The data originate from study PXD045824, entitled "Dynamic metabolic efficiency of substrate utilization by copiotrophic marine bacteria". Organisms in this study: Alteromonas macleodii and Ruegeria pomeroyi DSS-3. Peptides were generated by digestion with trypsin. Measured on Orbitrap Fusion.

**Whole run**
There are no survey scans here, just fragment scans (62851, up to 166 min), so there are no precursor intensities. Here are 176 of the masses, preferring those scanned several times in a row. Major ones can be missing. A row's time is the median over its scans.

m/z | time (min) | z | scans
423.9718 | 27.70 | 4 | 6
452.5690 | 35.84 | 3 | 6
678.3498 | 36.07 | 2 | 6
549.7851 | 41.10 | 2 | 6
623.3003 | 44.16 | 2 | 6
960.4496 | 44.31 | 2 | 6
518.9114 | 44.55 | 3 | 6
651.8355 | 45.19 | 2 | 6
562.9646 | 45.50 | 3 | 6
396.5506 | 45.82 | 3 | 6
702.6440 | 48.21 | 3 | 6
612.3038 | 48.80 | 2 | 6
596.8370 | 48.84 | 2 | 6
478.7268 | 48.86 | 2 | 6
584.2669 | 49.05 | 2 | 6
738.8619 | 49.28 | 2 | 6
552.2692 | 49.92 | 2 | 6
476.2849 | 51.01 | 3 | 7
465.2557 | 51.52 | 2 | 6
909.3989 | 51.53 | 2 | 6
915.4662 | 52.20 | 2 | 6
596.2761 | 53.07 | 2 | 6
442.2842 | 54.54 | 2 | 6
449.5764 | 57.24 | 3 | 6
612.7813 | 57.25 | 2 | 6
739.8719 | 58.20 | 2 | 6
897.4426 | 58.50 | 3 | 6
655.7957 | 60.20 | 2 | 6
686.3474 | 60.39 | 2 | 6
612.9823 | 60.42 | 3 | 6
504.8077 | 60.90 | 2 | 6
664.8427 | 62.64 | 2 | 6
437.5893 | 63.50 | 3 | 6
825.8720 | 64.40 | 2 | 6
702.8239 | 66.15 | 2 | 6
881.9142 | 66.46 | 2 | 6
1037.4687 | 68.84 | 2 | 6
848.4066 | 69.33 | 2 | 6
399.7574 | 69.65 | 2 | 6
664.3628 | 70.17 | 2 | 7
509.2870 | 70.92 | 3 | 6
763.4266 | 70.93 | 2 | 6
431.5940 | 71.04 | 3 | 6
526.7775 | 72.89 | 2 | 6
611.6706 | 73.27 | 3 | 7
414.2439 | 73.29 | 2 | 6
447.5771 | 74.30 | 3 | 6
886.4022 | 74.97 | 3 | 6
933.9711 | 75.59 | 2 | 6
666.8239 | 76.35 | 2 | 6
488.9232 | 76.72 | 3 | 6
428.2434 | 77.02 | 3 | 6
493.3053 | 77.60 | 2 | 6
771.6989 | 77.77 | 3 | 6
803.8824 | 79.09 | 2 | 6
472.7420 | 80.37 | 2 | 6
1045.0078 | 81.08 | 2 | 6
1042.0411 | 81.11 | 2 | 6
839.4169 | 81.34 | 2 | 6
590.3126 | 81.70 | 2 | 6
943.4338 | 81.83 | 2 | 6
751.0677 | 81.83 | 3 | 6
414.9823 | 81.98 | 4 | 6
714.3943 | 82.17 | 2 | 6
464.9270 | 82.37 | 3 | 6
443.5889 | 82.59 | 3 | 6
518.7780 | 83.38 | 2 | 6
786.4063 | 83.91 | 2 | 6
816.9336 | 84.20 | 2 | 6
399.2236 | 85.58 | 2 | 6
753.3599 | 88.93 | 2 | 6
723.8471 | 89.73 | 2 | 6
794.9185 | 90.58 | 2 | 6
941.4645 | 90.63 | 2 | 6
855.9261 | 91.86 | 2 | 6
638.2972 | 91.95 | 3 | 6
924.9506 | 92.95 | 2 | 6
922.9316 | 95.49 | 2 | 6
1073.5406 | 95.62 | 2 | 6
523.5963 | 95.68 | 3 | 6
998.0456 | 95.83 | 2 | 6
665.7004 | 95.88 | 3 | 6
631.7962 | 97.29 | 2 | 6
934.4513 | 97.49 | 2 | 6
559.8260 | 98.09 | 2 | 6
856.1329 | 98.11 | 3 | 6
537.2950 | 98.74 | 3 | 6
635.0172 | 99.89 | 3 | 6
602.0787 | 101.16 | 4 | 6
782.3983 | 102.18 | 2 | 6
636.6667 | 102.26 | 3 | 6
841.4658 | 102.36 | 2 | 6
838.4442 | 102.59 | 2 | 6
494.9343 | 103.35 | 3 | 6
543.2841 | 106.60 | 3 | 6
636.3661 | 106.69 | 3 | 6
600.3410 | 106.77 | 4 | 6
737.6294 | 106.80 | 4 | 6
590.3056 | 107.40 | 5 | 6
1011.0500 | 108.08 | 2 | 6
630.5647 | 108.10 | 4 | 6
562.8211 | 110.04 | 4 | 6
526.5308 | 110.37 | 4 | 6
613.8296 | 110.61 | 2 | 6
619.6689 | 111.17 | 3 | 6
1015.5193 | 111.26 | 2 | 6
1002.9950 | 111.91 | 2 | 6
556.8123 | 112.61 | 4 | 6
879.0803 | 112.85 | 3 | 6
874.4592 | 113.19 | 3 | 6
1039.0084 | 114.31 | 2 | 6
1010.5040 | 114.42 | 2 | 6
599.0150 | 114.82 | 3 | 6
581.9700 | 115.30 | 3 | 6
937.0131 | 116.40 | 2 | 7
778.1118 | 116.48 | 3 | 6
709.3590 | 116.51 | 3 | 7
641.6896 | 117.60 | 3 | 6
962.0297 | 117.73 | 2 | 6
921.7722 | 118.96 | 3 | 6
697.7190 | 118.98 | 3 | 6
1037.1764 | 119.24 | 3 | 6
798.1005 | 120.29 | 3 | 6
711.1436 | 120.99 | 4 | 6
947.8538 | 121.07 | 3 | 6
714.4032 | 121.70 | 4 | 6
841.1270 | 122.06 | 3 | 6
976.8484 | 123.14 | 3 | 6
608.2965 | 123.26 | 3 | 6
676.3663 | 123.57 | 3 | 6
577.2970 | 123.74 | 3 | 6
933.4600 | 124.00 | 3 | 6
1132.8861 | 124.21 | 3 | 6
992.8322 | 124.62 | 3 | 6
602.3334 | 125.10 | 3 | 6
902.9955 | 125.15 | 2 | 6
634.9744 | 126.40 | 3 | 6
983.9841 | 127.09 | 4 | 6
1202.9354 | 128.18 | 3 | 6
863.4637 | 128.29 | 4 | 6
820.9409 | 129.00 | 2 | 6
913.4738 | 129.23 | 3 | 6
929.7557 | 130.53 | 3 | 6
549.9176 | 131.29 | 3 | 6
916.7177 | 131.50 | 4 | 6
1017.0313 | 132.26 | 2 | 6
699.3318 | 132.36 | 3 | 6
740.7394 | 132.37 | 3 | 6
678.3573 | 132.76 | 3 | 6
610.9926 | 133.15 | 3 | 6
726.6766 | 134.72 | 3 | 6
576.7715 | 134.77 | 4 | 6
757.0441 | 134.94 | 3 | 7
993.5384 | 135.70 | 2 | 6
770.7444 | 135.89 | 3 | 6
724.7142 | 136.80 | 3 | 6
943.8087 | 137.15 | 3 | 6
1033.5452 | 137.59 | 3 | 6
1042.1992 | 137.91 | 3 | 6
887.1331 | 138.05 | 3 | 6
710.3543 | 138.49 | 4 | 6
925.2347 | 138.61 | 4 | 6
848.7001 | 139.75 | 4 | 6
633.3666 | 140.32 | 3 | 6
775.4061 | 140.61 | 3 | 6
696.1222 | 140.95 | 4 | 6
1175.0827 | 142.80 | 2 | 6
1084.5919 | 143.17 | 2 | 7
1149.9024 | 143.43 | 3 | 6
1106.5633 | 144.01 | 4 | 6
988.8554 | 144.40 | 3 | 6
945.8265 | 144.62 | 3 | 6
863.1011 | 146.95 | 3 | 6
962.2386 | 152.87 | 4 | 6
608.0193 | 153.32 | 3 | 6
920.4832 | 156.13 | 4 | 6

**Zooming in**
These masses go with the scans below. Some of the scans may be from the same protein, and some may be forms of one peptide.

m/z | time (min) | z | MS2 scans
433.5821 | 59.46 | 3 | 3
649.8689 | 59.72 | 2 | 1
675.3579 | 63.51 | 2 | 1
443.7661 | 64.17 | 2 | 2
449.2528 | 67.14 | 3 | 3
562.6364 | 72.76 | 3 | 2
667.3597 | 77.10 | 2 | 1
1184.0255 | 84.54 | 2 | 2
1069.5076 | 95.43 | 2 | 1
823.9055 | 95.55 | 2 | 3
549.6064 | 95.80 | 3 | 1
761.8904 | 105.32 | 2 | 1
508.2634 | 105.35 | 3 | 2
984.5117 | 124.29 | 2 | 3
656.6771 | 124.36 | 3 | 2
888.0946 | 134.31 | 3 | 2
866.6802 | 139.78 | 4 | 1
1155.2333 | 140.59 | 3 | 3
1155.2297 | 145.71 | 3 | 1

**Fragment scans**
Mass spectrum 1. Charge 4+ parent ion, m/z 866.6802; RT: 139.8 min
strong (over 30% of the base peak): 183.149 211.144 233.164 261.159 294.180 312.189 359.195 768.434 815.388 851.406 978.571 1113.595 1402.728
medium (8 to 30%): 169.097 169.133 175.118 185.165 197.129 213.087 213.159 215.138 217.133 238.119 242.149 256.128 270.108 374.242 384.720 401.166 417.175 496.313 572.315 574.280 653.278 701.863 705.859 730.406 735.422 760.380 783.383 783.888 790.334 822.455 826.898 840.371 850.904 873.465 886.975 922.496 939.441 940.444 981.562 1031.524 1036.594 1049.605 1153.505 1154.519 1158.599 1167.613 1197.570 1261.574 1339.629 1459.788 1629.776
Hits:
  SPDTPVDQVMTPAPLTLAPSAIGSDVLHAMM(+15.99)ER (confidence 0.45)
  SPDTPVDQVMTPAPLTLAPSAIGSDVLHAM(+15.99)MER (confidence 0.45)
From: Nucleotidyltransferase/CBS/cyclic nucleotide-binding domain protein (SPO1809, Q5LSF9)
Matched peaks (first sequence):
y15^2	815.388
y1	175.118
y15	1629.776
y11	1261.574
y6	790.334
b9+i	940.444
y5	653.278
b9	939.441
b8	840.371
b13	1339.629
y11-CH4SO	1197.570
y16^2	850.904
b11-NH3	1154.519
b4	401.166
b11-H2O	1153.505

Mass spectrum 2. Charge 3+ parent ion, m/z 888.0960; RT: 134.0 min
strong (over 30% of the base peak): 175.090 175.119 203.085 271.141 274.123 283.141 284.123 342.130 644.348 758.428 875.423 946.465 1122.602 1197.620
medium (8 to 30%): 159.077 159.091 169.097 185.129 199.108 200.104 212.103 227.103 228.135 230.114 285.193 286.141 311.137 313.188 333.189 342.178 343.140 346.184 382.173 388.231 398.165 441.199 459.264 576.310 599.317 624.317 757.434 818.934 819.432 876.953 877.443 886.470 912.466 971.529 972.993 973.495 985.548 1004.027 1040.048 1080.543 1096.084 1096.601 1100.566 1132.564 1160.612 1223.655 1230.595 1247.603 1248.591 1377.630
Hits: not identified
Seems to contain ions of: GVGVYFITQNPADVPEDVLGQLGNR [z=3] - y1 175.119, b4 313.188, y3 346.184, y4 459.264, y6 644.348, y7 757.434, y9 971.529, y10 1100.566, y11 1197.620

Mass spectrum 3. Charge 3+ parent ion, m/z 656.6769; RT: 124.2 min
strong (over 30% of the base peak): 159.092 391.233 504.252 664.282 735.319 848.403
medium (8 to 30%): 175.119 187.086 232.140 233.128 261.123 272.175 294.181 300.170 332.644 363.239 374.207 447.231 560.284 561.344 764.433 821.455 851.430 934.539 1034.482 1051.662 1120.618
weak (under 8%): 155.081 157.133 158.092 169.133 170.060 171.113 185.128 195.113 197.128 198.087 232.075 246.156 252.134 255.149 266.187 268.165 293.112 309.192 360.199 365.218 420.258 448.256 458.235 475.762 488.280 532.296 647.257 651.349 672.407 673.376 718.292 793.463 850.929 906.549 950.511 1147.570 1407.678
Hits:
  LGPPPVPYLWLAC(+57.02)GSQGR (confidence 0.99)
From: Nucleotidyltransferase/CBS/cyclic nucleotide-binding domain protein (SPO1809, Q5LSF9)
Matched peaks:
y7	735.319
Imm-W	159.092
y6	664.282
y5	504.252
y8	848.403
PPPV internal	391.233
b9	934.539
y9	1034.482
b6	561.344
PY internal	261.123
b8	821.455
y6^2	332.644
PYL internal	374.207
y1	175.119
LW internal	300.170
b10	1120.618
y4	447.231
PPV internal	294.181
PY-CO internal	233.128
LW-CO internal	272.175
y2	232.140
y15^2+i	851.430
PYLW internal	560.284
PPPVPY internal	651.349
y12	1407.678
b4	365.218
y3	360.199
PP internal	195.113
y10	1147.570
GP internal	155.081
PV-CO internal	169.133
y6-NH3	647.257
AC(+57.02) internal	232.075
a9	906.549
y15^2	850.929
LA-CO internal	157.133
y1-NH3	158.092
y7-NH3	718.292
b2	171.113
a8	793.463
GPP internal	252.134
b3	268.165
LA internal	185.128
PV internal	197.128

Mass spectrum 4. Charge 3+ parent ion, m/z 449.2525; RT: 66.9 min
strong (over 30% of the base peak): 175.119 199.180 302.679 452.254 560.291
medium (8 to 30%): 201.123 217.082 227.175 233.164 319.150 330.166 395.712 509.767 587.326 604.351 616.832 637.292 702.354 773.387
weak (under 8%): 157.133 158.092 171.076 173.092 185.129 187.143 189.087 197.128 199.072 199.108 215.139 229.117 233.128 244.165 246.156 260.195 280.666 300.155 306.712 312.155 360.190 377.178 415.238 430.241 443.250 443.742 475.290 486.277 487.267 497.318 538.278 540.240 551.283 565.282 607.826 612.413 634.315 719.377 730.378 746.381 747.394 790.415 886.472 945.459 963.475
Hits:
  LITDIADTATRR (confidence 0.99)
From: Nucleotidyltransferase/CBS/cyclic nucleotide-binding domain protein (SPO1809, Q5LSF9)
Matched peaks:
y10^2	560.291
y8^2	452.254
a2	199.180
y5^2	302.679
y1	175.119
TD internal	217.082
y7-NH3	773.387
y11^2	616.832
y9^2	509.767
y6-NH3	702.354
DI-CO internal	201.123
ITD internal	330.166
b2	227.175
y5-NH3	587.326
y7^2	395.712
y5	604.351
IA-CO internal	157.133
TD-CO internal	189.087
IT-CO internal	187.143
y7	790.415
y10-H2O^2	551.283
DI internal	229.117
y4-NH3	486.277
y6^2	360.190
IA internal	185.129
y3-NH3	415.238
ITD-H2O internal	312.155
TATR internal	430.241
DIA internal	300.155
y11-H2O^2	607.826
b4	443.250
IT internal	215.139
y1-NH3	158.092
y8-NH3	886.472
TA internal	173.092
y6	719.377
y8-NH3^2	443.742
TD-H2O internal	199.072
IT-H2O internal	197.128

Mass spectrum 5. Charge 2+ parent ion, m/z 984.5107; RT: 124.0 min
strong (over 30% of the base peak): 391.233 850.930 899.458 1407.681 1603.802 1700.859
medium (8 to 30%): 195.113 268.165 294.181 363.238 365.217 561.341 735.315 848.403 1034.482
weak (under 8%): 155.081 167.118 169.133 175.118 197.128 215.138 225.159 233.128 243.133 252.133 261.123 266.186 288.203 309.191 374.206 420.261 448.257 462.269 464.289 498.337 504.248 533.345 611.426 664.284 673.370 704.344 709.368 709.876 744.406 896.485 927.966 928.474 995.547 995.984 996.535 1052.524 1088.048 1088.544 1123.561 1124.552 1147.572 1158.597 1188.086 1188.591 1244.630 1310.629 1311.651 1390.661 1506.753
The same neutral mass as scan 3, in a different charge state and at about the same time. The peaks in common include scan 3's y5, y6, y7, y8, y9, y10, y12 and y15^2.
Hits:
  LGPPPVPYLWLAC(+57.02)GSQGR (confidence 0.99)
From: Nucleotidyltransferase/CBS/cyclic nucleotide-binding domain protein (SPO1809, Q5LSF9)
Matched peaks:
y12	1407.681
y15^2	850.930
y16^2	899.458
y14	1603.802
PPPV internal	391.233
y15	1700.859
PPV internal	294.181
y9	1034.482
b6	561.341
PP internal	195.113
y7	735.315
y8	848.403
b4	365.217
b3	268.165
y10	1147.572
GP internal	155.081
GPP internal	252.133
PP-CO internal	167.118
y1	175.118
PV-CO internal	169.133
a6	533.345
y13	1506.753
y6	664.284
y12^2	704.344
PV internal	197.128
y11	1310.629
y5	504.248
PY internal	261.123
PYL internal	374.206
y17^2+i	928.474
y12-NH3	1390.661
PY-CO internal	233.128
PYLWLA internal	744.406
b5	462.269
PYLWL internal	673.370
y17^2	927.966

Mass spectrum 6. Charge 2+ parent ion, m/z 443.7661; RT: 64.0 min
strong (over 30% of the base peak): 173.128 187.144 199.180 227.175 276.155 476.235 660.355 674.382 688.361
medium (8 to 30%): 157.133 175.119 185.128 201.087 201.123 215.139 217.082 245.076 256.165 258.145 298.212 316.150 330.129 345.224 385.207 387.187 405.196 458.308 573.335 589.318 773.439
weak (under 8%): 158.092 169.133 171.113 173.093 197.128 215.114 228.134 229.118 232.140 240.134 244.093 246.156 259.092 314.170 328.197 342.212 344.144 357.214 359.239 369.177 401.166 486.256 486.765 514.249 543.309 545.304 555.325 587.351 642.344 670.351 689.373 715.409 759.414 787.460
Hits:
  LLALAEEK (confidence 0.99)
From: Nucleotidyltransferase/CBS/cyclic nucleotide-binding domain protein (SPO1809, Q5LSF9)
Matched peaks:
a2	199.180
y6	660.355
b2	227.175
y4	476.235
y2	276.155
y2-H2O	258.145
y5	589.318
y3-H2O	387.187
y7	773.439
ALA internal	256.165
y3	405.196
b3	298.212
ALAE internal	385.207
AEE internal	330.129
LAE internal	314.170
y6-H2O	642.344
Another precursor seems to contribute: SLDEVIGR [z=2] - y1 175.119, b2 201.123, y2 232.140, b3 316.150, y3 345.224, y5 573.335, y6 688.361

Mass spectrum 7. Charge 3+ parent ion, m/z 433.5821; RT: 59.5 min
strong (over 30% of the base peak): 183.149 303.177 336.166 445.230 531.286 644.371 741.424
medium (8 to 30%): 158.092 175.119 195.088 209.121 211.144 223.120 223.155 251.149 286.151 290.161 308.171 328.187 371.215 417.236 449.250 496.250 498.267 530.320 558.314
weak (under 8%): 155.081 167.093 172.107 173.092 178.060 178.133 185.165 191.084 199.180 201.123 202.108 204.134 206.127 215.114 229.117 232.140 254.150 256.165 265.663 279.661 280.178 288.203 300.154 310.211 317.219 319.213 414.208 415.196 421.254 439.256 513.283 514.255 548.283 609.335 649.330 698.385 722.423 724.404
Hits:
  HIGHIPIVEAGR (confidence 0.99)
From: Nucleotidyltransferase/CBS/cyclic nucleotide-binding domain protein (SPO1809, Q5LSF9)
Matched peaks:
y5	531.286
b4	445.230
IP-CO internal	183.149
y7	741.424
y6	644.371
y3	303.177
IP internal	211.144
b5	558.314
a4	417.236
b3	308.171
b2	251.149
a5	530.320
a2	223.155
y1	175.119
y7^2	371.215
GH internal	195.088
b3-H2O	290.161
y1-NH3	158.092
b6^2	328.187
b4^2	223.120
y3-NH3	286.151
y2	232.140
GH-CO internal	167.093
y2-NH3	215.114
a3	280.178
b5^2	279.661
VE internal	229.117
PIV internal	310.211
PIVE internal	439.256
y4-H2O	414.208
VE-CO internal	201.123
IGHI internal	421.254
y7-NH3	724.404
y4-NH3	415.196
VEA internal	300.154

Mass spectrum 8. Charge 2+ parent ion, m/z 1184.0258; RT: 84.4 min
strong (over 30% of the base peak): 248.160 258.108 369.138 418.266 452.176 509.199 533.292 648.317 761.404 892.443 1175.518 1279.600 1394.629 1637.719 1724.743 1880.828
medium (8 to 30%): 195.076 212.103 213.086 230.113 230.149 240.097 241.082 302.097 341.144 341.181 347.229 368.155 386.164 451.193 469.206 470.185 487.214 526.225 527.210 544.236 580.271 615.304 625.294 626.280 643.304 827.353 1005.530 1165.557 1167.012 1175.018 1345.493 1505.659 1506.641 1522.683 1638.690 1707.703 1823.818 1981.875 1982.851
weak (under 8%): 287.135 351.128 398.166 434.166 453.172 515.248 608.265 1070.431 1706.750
Hits:
  QEQTGVSDQDNC(+57.02)LMLDDAVTK (confidence 0.99)
From: Nucleotidyltransferase/CBS/cyclic nucleotide-binding domain protein (SPO1809, Q5LSF9)
Matched peaks:
y15	1724.743
y2	248.160
y7	761.404
y6	648.317
y8	892.443
y5	533.292
y4	418.266
precursor-NH3^2	1175.518
b3-NH3	369.138
b2	258.108
y11	1279.600
y12	1394.629
y14	1637.719
y17	1880.828
b5-NH3	527.210
b3	386.164
b2-H2O	240.097
y3	347.229
precursor-H2O^2	1175.018
y10	1165.557
a2	230.113
y13	1522.683
b2-NH3	241.082
y9	1005.530
b6-NH3	626.280
b4-NH3	470.185
b3-H2O	368.155
b6-H2O	625.294
y18	1981.875
y2-H2O	230.149
y13-NH3	1505.659
b6	643.304
y15-NH3	1707.703
y16	1823.818
b5-H2O	526.225
b5	544.236
b12-NH3	1345.493
b4	487.214
b8-H2O	827.353
b4-H2O	469.206
DDA internal	302.097
QTG internal	287.135
b10-H2O	1070.431

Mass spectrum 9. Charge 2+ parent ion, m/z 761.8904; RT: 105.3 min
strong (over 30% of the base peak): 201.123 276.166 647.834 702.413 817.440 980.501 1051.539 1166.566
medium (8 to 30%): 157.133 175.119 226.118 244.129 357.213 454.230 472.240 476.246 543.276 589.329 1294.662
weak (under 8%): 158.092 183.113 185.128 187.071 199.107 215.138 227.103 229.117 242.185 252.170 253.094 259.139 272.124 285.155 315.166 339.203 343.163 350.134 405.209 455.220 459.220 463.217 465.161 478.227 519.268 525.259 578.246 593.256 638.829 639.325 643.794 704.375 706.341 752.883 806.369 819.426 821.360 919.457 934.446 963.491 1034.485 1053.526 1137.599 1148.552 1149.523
Hits:
  DLKDAYDLIAETR (confidence 0.99)
From: Nucleotidyltransferase/CBS/cyclic nucleotide-binding domain protein (SPO1809, Q5LSF9)
Matched peaks:
y10	1166.566
y9	1051.539
y8	980.501
y6	702.413
y2	276.166
y7	817.440
y11^2	647.834
a2	201.123
y4	476.246
b4	472.240
y5	589.329
IA-CO internal	157.133
y1	175.119
y11	1294.662
b5	543.276
b4-H2O	454.230
KD internal	244.129
b3	357.213
y12^2	704.375
b6	706.341
KDA internal	315.166
y3	405.209
b2	229.117
IA internal	185.128
LK internal	242.185
b3-H2O	339.203
DAY internal	350.134
y11-NH3^2	639.325
y2-NH3	259.139
DAYD internal	465.161
KDAY internal	478.227
b7	821.360
precursor-H2O^2	752.883
DA internal	187.071
y10-H2O	1148.552
AYDL internal	463.217
b8	934.446
y11-H2O^2	638.829
y4-NH3	459.220
y1-NH3	158.092

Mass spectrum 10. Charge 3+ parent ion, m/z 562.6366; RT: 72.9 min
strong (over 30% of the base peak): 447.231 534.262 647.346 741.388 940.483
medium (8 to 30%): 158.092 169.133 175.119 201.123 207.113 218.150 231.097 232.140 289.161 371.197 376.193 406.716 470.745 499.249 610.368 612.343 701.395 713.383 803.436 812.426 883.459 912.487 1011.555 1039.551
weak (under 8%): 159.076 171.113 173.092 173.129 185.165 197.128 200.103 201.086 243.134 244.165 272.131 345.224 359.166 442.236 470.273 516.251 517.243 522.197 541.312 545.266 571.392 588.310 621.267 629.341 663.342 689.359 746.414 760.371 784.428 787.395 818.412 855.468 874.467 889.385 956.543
Hits:
  ARLEAAEAAGVLSASGGR (confidence 0.99)
From: Nucleotidyltransferase/CBS/cyclic nucleotide-binding domain protein (SPO1809, Q5LSF9)
Matched peaks:
y6	534.262
b10	940.483
y7	647.346
b7	741.388
y5	447.231
b8	812.426
b11	1039.551
y9	803.436
y1	175.119
y4	376.193
b6	612.343
a11	1011.555
y3	289.161
b8^2	406.716
b9	883.459
y2	232.140
LS internal	201.123
b7^2	371.197
y1-NH3	158.092
b10^2	470.745
a10	912.487
y4-NH3	359.166
b5	541.312
b4	470.273
y10	874.467
a9	855.468
AAG internal	200.103
a8	784.428
EA-CO internal	173.092
y6-H2O	516.251
LS-CO internal	173.129
y7-H2O	629.341
EA internal	201.086
y8	746.414
LE internal	243.134
SA internal	159.076
b9^2	442.236

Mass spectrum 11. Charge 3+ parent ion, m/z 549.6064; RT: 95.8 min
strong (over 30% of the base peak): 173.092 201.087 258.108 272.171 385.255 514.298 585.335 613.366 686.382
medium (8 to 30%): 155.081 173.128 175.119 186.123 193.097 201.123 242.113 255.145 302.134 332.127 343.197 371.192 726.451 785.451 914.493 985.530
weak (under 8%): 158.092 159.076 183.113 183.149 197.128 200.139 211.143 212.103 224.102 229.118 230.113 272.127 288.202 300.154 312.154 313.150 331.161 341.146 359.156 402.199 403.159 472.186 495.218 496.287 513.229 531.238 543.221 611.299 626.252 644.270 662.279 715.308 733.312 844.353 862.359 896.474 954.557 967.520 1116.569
Hits:
  ATSAAEMAEVTAEIPR (confidence 0.99)
From: Nucleotidyltransferase/CBS/cyclic nucleotide-binding domain protein (SPO1809, Q5LSF9)
Matched peaks:
y6	686.382
y5	585.335
y4	514.298
y3	385.255
b2	173.092
y2	272.171
AE internal	201.087
y2-NH3	255.145
y1	175.119
y7	785.451
VT internal	201.123
y8	914.493
y9	985.530
AEM internal	332.127
VT-CO internal	173.128
b3-H2O	242.113
b2-H2O	155.081
TAE internal	302.134
b6	531.238
VT-H2O internal	183.113
AEV internal	300.154
b4-H2O	313.150
SA internal	159.076
b6-H2O	513.229
b7-H2O	644.270
SAAE internal	359.156
b7	662.279
y8-H2O	896.474
EV internal	229.118
b4	331.161
y10	1116.569
y4-H2O	496.287
SAA internal	230.113
b8	733.312
b8-H2O	715.308
y1-NH3	158.092
b5	402.199
b9-H2O	844.353
b9	862.359
y9-H2O	967.520
IP-CO internal	183.149
SAA-H2O internal	212.103
IP internal	211.143

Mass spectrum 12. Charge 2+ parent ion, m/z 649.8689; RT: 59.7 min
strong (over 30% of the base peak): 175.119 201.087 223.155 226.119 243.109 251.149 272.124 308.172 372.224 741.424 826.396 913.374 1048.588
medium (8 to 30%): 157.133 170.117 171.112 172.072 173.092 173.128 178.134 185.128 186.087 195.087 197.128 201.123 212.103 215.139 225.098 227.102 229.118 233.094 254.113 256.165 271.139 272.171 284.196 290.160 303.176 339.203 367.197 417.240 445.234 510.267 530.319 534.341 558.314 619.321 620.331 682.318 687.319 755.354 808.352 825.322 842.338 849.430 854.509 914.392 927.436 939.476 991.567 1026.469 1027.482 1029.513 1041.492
Same neutral mass as scan 7, at another charge and at about the same time. The peaks in common include that scan's b2, b3, b4, b5, y1, y3 and y7.
Hits:
  HIGHIPIVEAGR (confidence 0.99)
From: Nucleotidyltransferase/CBS/cyclic nucleotide-binding domain protein (SPO1809, Q5LSF9)
Matched peaks:
y7	741.424
a2	223.155
y10	1048.588
y1	175.119
b2	251.149
b3	308.172
b4	445.234
y8	854.509
a5	530.319
b5	558.314
y9	991.567
b3-H2O	290.160
y3	303.176
Another precursor seems to contribute: EAALAC(+57.02)GDGPIHS [z=2] - b2 201.087, y2 243.109, b3 272.124, y5 510.267, y7 682.318, y10 1026.469

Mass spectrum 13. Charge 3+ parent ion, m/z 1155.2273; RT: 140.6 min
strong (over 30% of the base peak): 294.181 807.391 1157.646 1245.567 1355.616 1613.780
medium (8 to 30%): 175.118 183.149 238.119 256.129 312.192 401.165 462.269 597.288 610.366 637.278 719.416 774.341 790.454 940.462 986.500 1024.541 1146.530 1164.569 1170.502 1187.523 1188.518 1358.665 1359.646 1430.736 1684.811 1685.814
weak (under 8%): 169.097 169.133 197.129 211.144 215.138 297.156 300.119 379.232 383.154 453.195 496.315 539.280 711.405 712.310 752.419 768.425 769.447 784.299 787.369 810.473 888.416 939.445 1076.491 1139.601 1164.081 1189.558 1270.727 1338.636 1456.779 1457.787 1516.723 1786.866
Hits:
  SPDTPVDQVM(+15.99)TPAPLTLAPSAIGSDVLHAMMER (confidence 0.90)
From: Nucleotidyltransferase/CBS/cyclic nucleotide-binding domain protein (SPO1809, Q5LSF9)
Matched peaks:
y15	1613.780
y11	1245.567
PLT-H2O internal	294.181
y15^2	807.391
b13	1355.616
y16+i	1685.814
y1	175.118
y12	1358.665
b4	401.165
y16	1684.811
b11+i	1188.518
PLT internal	312.192
b11	1187.523
b11-NH3	1170.502
y5	637.278
b6	597.288
APS internal	256.129
APS-H2O internal	238.119
y6	774.341
PL-CO internal	183.149
y8	986.500
PL internal	211.144
b7	712.310
y14	1516.723
PV internal	197.129
b4-H2O	383.154
b9	939.445
LT internal	215.138
PV-CO internal	169.133
PA internal	169.097
PLTLA internal	496.315
b3	300.119
PAPL internal	379.232
PVDQV internal	539.280

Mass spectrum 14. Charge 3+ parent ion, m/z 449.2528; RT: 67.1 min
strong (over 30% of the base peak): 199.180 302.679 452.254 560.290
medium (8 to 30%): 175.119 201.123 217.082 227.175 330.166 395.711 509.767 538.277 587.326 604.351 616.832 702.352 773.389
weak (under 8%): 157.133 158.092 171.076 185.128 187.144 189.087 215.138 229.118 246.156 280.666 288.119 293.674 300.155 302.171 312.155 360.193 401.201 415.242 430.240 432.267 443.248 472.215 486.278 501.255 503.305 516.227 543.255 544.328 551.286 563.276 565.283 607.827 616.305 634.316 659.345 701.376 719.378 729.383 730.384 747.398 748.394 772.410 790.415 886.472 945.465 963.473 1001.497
Same precursor as scan 4 and at about the same time. Shared peaks include that scan's y6, y6^2, y7, y7^2, y8^2, y9^2, y10^2 and y11^2.
Hits:
  LITDIADTATRR (confidence 0.99)
From: Nucleotidyltransferase/CBS/cyclic nucleotide-binding domain protein (SPO1809, Q5LSF9)
Matched peaks:
y10^2	560.290
a2	199.180
y8^2	452.254
y5^2	302.679
y1	175.119
y7-NH3	773.389
TD internal	217.082
y9^2	509.767
y11^2	616.832
y6-NH3	702.352
y7^2	395.711
b2	227.175
ITD internal	330.166
y5-NH3	587.326
DI-CO internal	201.123
y5	604.351
TD-CO internal	189.087
y7	790.415
TATR internal	430.240
y11-H2O^2	607.827
y10-H2O^2	551.286
y6^2	360.193
y4-NH3	486.278
y3-NH3	415.242
y6	719.378
b4	443.248
y8-NH3	886.472
DI internal	229.118
IT-CO internal	187.144
DIA internal	300.155
ITD-H2O internal	312.155
IA-CO internal	157.133
IA internal	185.128
TDIA internal	401.201
IT internal	215.138
y4	503.305
y1-NH3	158.092
y3	432.267
y7-H2O	772.410
y9-NH3^2	501.255
ADT internal	288.119
y9-NH3	1001.497
y5-H2O^2	293.674

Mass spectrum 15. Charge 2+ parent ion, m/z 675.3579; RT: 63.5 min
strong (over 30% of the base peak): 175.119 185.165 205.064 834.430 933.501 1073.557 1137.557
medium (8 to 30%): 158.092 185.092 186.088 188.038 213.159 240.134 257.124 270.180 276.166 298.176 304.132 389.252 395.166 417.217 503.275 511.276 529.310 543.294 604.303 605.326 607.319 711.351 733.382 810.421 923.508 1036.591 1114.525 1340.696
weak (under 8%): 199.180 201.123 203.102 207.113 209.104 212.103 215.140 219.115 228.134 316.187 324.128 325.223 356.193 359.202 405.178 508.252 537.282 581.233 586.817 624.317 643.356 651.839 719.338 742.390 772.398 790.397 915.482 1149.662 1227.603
Hits:
  LVGM(+15.99)VTQTDLTR (confidence 0.99)
From: Nucleotidyltransferase/CBS/cyclic nucleotide-binding domain protein (SPO1809, Q5LSF9)
Matched peaks:
y7	834.430
a2	185.165
y10-CH4SO	1073.557
y8	933.501
GM(+15.99) internal	205.064
y1	175.119
y10	1137.557
y6	733.382
b2	213.159
y5	605.326
y3	389.252
VGM(+15.99) internal	304.132
b3	270.180
b4	417.217
y1-NH3	158.092
y2	276.166
VT internal	201.123
LT internal	215.140
precursor-CH4SO^2	643.356
GM(+15.99)VT internal	405.178
y8-H2O	915.482

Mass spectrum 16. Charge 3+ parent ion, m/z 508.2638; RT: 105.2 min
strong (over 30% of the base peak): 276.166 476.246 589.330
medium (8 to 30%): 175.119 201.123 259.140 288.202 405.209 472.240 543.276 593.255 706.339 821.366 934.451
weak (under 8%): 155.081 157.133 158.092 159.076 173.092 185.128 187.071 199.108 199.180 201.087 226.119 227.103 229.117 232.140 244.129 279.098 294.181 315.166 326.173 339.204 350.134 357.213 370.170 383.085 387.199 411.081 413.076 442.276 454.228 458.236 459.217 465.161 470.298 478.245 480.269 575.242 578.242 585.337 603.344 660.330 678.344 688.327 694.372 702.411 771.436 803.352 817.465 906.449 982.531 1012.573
Same neutral mass as scan 9, at another charge and at about the same time. The peaks in common include that scan's b7, b8, y1, y2, y3, y4, y5 and y6.
Hits:
  DLKDAYDLIAETR (confidence 0.99)
From: Nucleotidyltransferase/CBS/cyclic nucleotide-binding domain protein (SPO1809, Q5LSF9)
Matched peaks:
y4	476.246
y2	276.166
y5	589.330
b7	821.366
y1	175.119
y3	405.209
a2	201.123
b6	706.339
b8	934.451
y2-NH3	259.140
b5	543.276
b4	472.240
y1-NH3	158.092
AE-CO internal	173.092
AE internal	201.087
y6	702.411
b2	229.117
DAYD internal	465.161
b4-H2O	454.228
b3	357.213
IA internal	185.128
y3-H2O	387.199
y4-NH3	459.217
DAY internal	350.134
DA-CO internal	159.076
b6-H2O	688.327
IA-CO internal	157.133
DA internal	187.071
KDA internal	315.166
y4-H2O	458.236
KD internal	244.129
b7-H2O	803.352
b3-H2O	339.204
a6	678.344
YD internal	279.098
a8	906.449

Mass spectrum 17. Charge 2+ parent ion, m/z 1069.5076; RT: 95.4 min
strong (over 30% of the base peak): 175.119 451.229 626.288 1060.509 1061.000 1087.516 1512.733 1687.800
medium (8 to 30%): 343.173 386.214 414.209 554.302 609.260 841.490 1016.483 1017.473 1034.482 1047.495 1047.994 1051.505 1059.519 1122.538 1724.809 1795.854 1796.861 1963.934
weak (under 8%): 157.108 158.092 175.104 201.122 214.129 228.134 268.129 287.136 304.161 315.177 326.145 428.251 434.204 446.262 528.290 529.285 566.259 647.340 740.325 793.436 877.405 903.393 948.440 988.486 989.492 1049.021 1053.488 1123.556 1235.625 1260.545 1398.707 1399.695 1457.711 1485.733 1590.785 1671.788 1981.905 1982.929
Hits:
  RGEAPDNYLAPTSLSDFER (confidence 0.99)
From: Nucleotidyltransferase/CBS/cyclic nucleotide-binding domain protein (SPO1809, Q5LSF9)
Matched peaks:
b6	626.288
y3	451.229
precursor-NH3^2	1061.000
y1	175.119
y13	1512.733
b16	1687.800
b10	1087.516
precursor-H2O^2	1060.509
y9	1051.505
b3	343.173
b6-NH3	609.260
b9	1016.483
y16+i	1796.861
b4	414.209
y16	1795.854
a4	386.214
a10	1059.519
y9-NH3	1034.482
y15	1724.809
y10	1122.538
y1-H2O	157.108
b3-NH3	326.145
b8	903.393
b7	740.325
b14	1485.733
y11	1235.625
y18	1981.905
a3	315.177
y2	304.161
a9+i	989.492
y1-NH3	158.092
a9	988.486
b2	214.129
y3-NH3	434.204
y2-NH3	287.136
SL internal	201.122
y4	566.259

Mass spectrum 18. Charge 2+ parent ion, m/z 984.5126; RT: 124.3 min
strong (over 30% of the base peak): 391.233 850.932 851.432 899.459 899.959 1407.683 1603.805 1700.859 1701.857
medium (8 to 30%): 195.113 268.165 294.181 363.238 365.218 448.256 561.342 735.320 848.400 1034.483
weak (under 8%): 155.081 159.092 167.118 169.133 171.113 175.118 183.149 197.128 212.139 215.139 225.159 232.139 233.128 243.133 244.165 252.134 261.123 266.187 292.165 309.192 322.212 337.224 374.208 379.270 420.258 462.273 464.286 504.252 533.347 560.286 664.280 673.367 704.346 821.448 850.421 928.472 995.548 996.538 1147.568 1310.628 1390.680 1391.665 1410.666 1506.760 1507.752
The same neutral mass as scan 3, at another charge and at about the same time. Shared peaks include that scan's y5, y6, y7, y8, y9, y10, y12 and y15^2.
Hits:
  LGPPPVPYLWLAC(+57.02)GSQGR (confidence 0.99)
From: Nucleotidyltransferase/CBS/cyclic nucleotide-binding domain protein (SPO1809, Q5LSF9)
Matched peaks:
y12	1407.683
y15^2+i	851.432
y16^2+i	899.959
y15^2	850.932
PPPV internal	391.233
y14	1603.805
y16^2	899.459
y15+i	1701.857
y15	1700.859
PPV internal	294.181
b6	561.342
y9	1034.483
PP internal	195.113
b4	365.218
y7	735.320
y8	848.400
b3	268.165
GPP internal	252.134
GP internal	155.081
y10	1147.568
a6	533.347
y6	664.280
PP-CO internal	167.118
PV-CO internal	169.133
PY internal	261.123
y11	1310.628
PYL internal	374.208
y13+i	1507.752
y12^2	704.346
y13	1506.760
PV internal	197.128
y5	504.252
y1	175.118
b2	171.113
PY-CO internal	233.128
Imm-W	159.092
b5	462.273
PYLW internal	560.286
y2	232.139
PYLWL internal	673.367
PPP internal	292.165
b8	821.448
a4	337.224

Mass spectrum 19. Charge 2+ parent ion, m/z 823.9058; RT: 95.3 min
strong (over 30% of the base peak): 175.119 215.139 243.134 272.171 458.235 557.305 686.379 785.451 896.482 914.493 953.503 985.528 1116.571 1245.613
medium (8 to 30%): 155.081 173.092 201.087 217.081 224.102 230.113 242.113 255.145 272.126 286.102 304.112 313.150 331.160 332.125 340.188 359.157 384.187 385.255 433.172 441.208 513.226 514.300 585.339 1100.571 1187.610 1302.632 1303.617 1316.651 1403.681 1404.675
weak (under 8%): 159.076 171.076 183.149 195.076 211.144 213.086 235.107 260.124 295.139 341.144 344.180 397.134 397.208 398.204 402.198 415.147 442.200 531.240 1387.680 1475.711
Same neutral mass as scan 11, in a different charge state. Shared peaks include that scan's y3, y4, y5, y6, y7, y8, y9 and y10.
Hits:
  ATSAAEMAEVTAEIPR (confidence 0.99)
From: Nucleotidyltransferase/CBS/cyclic nucleotide-binding domain protein (SPO1809, Q5LSF9)
Matched peaks:
y8-H2O	896.482
y9	985.528
y10	1116.571
y1	175.119
y11	1245.613
y8	914.493
y6	686.379
y7	785.451
y2	272.171
y12	1316.651
b3-H2O	242.113
b4-H2O	313.150
y3	385.255
y5	585.339
AEM internal	332.125
b2	173.092
AE internal	201.087
b5-H2O	384.187
SAA internal	230.113
y4	514.300
b4	331.160
SAAE internal	359.157
b2-H2O	155.081
b6-H2O	513.226
y2-NH3	255.145
EIP internal	340.188
SA internal	159.076
y13	1387.680
b5	402.198
b6	531.240
b3	260.124
IP-CO internal	183.149
IP internal	211.144
Another precursor seems to contribute: IETDSFGPLEVPADR [z=2] - b2 243.134, b3 344.180, y4 458.235, y5 557.305, y9 953.503, y10 1100.571, y11 1187.610, y12 1302.632, y13 1403.681

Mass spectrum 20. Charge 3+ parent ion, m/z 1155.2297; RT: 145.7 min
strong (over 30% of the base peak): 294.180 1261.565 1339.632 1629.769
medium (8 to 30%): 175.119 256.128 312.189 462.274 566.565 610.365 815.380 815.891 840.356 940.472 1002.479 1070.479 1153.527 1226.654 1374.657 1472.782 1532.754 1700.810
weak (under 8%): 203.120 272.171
Hits:
  SPDTPVDQVMTPAPLTLAPSAIGSDVLHAM(+15.99)MER (confidence 0.60)
  SPDTPVDQVMTPAPLTLAPSAIGSDVLHAMM(+15.99)ER (confidence 0.30)
From: Nucleotidyltransferase/CBS/cyclic nucleotide-binding domain protein (SPO1809, Q5LSF9)
Matched peaks (first sequence):
y15	1629.769
PLT-H2O internal	294.180
y11	1261.565
b13	1339.632
y16	1700.810
b11-H2O	1153.527
y12	1374.657
b15-NH3	1532.754
y15^2	815.380
APS internal	256.128
y8	1002.479
b10	1070.479
PLT internal	312.189
y1	175.119

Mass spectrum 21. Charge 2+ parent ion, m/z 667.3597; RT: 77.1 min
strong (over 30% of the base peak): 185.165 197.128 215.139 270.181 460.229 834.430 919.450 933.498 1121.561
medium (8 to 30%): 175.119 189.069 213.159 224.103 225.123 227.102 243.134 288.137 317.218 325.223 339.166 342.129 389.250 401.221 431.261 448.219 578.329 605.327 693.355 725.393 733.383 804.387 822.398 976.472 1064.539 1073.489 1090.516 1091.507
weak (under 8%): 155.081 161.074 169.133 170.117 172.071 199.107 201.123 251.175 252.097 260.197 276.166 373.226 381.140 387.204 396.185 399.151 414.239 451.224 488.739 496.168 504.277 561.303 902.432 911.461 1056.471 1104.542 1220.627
Compared with scan 15, this peptide measures about 16.00 Da lighter. Shared peaks include scan 15's b3, y1, y2, y3, y5, y6, y7 and y8. Moved by the same mass: that scan's b4 to 401.221, y10 to 1121.561.
Hits:
  LVGMVTQTDLTR (confidence 0.99)
From: Nucleotidyltransferase/CBS/cyclic nucleotide-binding domain protein (SPO1809, Q5LSF9)
Matched peaks:
LT internal	215.139
y10	1121.561
y7	834.430
a2	185.165
LT-H2O internal	197.128
y8	933.498
b3	270.181
b2	213.159
y3	389.250
VGM internal	288.137
y6	733.383
y5	605.327
y1	175.119
GM internal	189.069
y9	1064.539
b4	401.221
a4	373.226
y4	504.277
y11	1220.627
VT internal	201.123
VGMV internal	387.204
y2	276.166
GM-CO internal	161.074
y10-NH3	1104.542
Another precursor seems to contribute: EINGPEDFNGLK [z=2] - b2 243.134, y2 260.197, y3 317.218, y4 431.261, y5 578.329, y6 693.355, y7 822.398, y8 919.450, y9 976.472, y10 1090.516

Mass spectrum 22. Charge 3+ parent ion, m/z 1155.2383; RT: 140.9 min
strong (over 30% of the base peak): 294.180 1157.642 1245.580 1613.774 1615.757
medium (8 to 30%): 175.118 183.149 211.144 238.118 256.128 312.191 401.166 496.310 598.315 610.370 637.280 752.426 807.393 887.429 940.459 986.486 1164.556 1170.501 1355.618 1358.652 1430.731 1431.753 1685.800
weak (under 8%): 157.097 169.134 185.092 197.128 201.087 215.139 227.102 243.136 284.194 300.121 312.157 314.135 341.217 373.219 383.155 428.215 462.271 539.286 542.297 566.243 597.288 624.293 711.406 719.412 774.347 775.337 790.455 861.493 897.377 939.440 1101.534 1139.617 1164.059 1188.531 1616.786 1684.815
Same precursor as scan 13 and at about the same time. Shared peaks include scan 13's y5, y6, y8, y11, y12, y15, y15^2 and y16.
Hits:
  SPDTPVDQVM(+15.99)TPAPLTLAPSAIGSDVLHAMMER (confidence 0.99)
From: Nucleotidyltransferase/CBS/cyclic nucleotide-binding domain protein (SPO1809, Q5LSF9)
Matched peaks:
y15	1613.774
PLT-H2O internal	294.180
y11	1245.580
PLT internal	312.191
b13	1355.618
y15^2	807.393
b4	401.166
y12	1358.652
y1	175.118
y5	637.280
PLTLA internal	496.310
b11-NH3	1170.501
APS internal	256.128
y8	986.486
PL internal	211.144
y7	887.429
PL-CO internal	183.149
APS-H2O internal	238.118
b6	597.288
y6	774.347
y16	1684.815
b9	939.440
y9	1101.534
y10	1188.531
PVD internal	312.157
b4-H2O	383.155
y4	566.243
a2	157.097
PDT internal	314.135
PVDQV internal	539.286
b3	300.121
PV internal	197.128
b2	185.092
LT internal	215.139
PV-CO internal	169.134

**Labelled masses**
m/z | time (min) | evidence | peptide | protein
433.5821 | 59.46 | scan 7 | HIGHIPIVEAGR | Nucleotidyltransferase/CBS/cyclic nucleotide-binding domain protein (Q5LSF9)
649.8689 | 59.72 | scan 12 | HIGHIPIVEAGR | Nucleotidyltransferase/CBS/cyclic nucleotide-binding domain protein (Q5LSF9)
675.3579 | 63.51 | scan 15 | LVGM(+15.99)VTQTDLTR | Nucleotidyltransferase/CBS/cyclic nucleotide-binding domain protein (Q5LSF9)
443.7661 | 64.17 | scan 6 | LLALAEEK | Nucleotidyltransferase/CBS/cyclic nucleotide-binding domain protein (Q5LSF9)
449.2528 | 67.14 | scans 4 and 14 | LITDIADTATRR | Nucleotidyltransferase/CBS/cyclic nucleotide-binding domain protein (Q5LSF9)
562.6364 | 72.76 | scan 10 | ARLEAAEAAGVLSASGGR | Nucleotidyltransferase/CBS/cyclic nucleotide-binding domain protein (Q5LSF9)
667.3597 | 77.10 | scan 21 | LVGMVTQTDLTR | Nucleotidyltransferase/CBS/cyclic nucleotide-binding domain protein (Q5LSF9)
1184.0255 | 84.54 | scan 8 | QEQTGVSDQDNC(+57.02)LMLDDAVTK | Nucleotidyltransferase/CBS/cyclic nucleotide-binding domain protein (Q5LSF9)
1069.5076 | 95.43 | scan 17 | RGEAPDNYLAPTSLSDFER | Nucleotidyltransferase/CBS/cyclic nucleotide-binding domain protein (Q5LSF9)
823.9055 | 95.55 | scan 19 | ATSAAEMAEVTAEIPR | Nucleotidyltransferase/CBS/cyclic nucleotide-binding domain protein (Q5LSF9)
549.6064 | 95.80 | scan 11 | ATSAAEMAEVTAEIPR | Nucleotidyltransferase/CBS/cyclic nucleotide-binding domain protein (Q5LSF9)
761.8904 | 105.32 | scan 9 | DLKDAYDLIAETR | Nucleotidyltransferase/CBS/cyclic nucleotide-binding domain protein (Q5LSF9)
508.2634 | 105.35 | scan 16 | DLKDAYDLIAETR | Nucleotidyltransferase/CBS/cyclic nucleotide-binding domain protein (Q5LSF9)
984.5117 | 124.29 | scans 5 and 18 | LGPPPVPYLWLAC(+57.02)GSQGR | Nucleotidyltransferase/CBS/cyclic nucleotide-binding domain protein (Q5LSF9)
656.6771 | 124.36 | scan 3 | LGPPPVPYLWLAC(+57.02)GSQGR | Nucleotidyltransferase/CBS/cyclic nucleotide-binding domain protein (Q5LSF9)
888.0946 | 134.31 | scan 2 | unassigned | -
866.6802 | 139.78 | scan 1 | SPDTPVDQVMTPAPLTLAPSAIGSDVLHAMM(+15.99)ER (site uncertain) | Nucleotidyltransferase/CBS/cyclic nucleotide-binding domain protein (Q5LSF9)
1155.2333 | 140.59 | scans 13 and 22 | SPDTPVDQVM(+15.99)TPAPLTLAPSAIGSDVLHAMMER | Nucleotidyltransferase/CBS/cyclic nucleotide-binding domain protein (Q5LSF9)
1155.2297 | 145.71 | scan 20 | SPDTPVDQVMTPAPLTLAPSAIGSDVLHAM(+15.99)MER (site uncertain) | Nucleotidyltransferase/CBS/cyclic nucleotide-binding domain protein (Q5LSF9)

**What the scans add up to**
- Scans 1, 3, 4, 5, 6, 7, 8, 9, 10, 11, 12, 13, 14, 15, 16, 17, 18, 19, 20, 21 and 22: 11 peptides of Nucleotidyltransferase/CBS/cyclic nucleotide-binding domain protein (SPO1809, Q5LSF9). These scans cover residues 203-259, 275-290, 308-366, 524-554 and 564-582 of its 607 residues.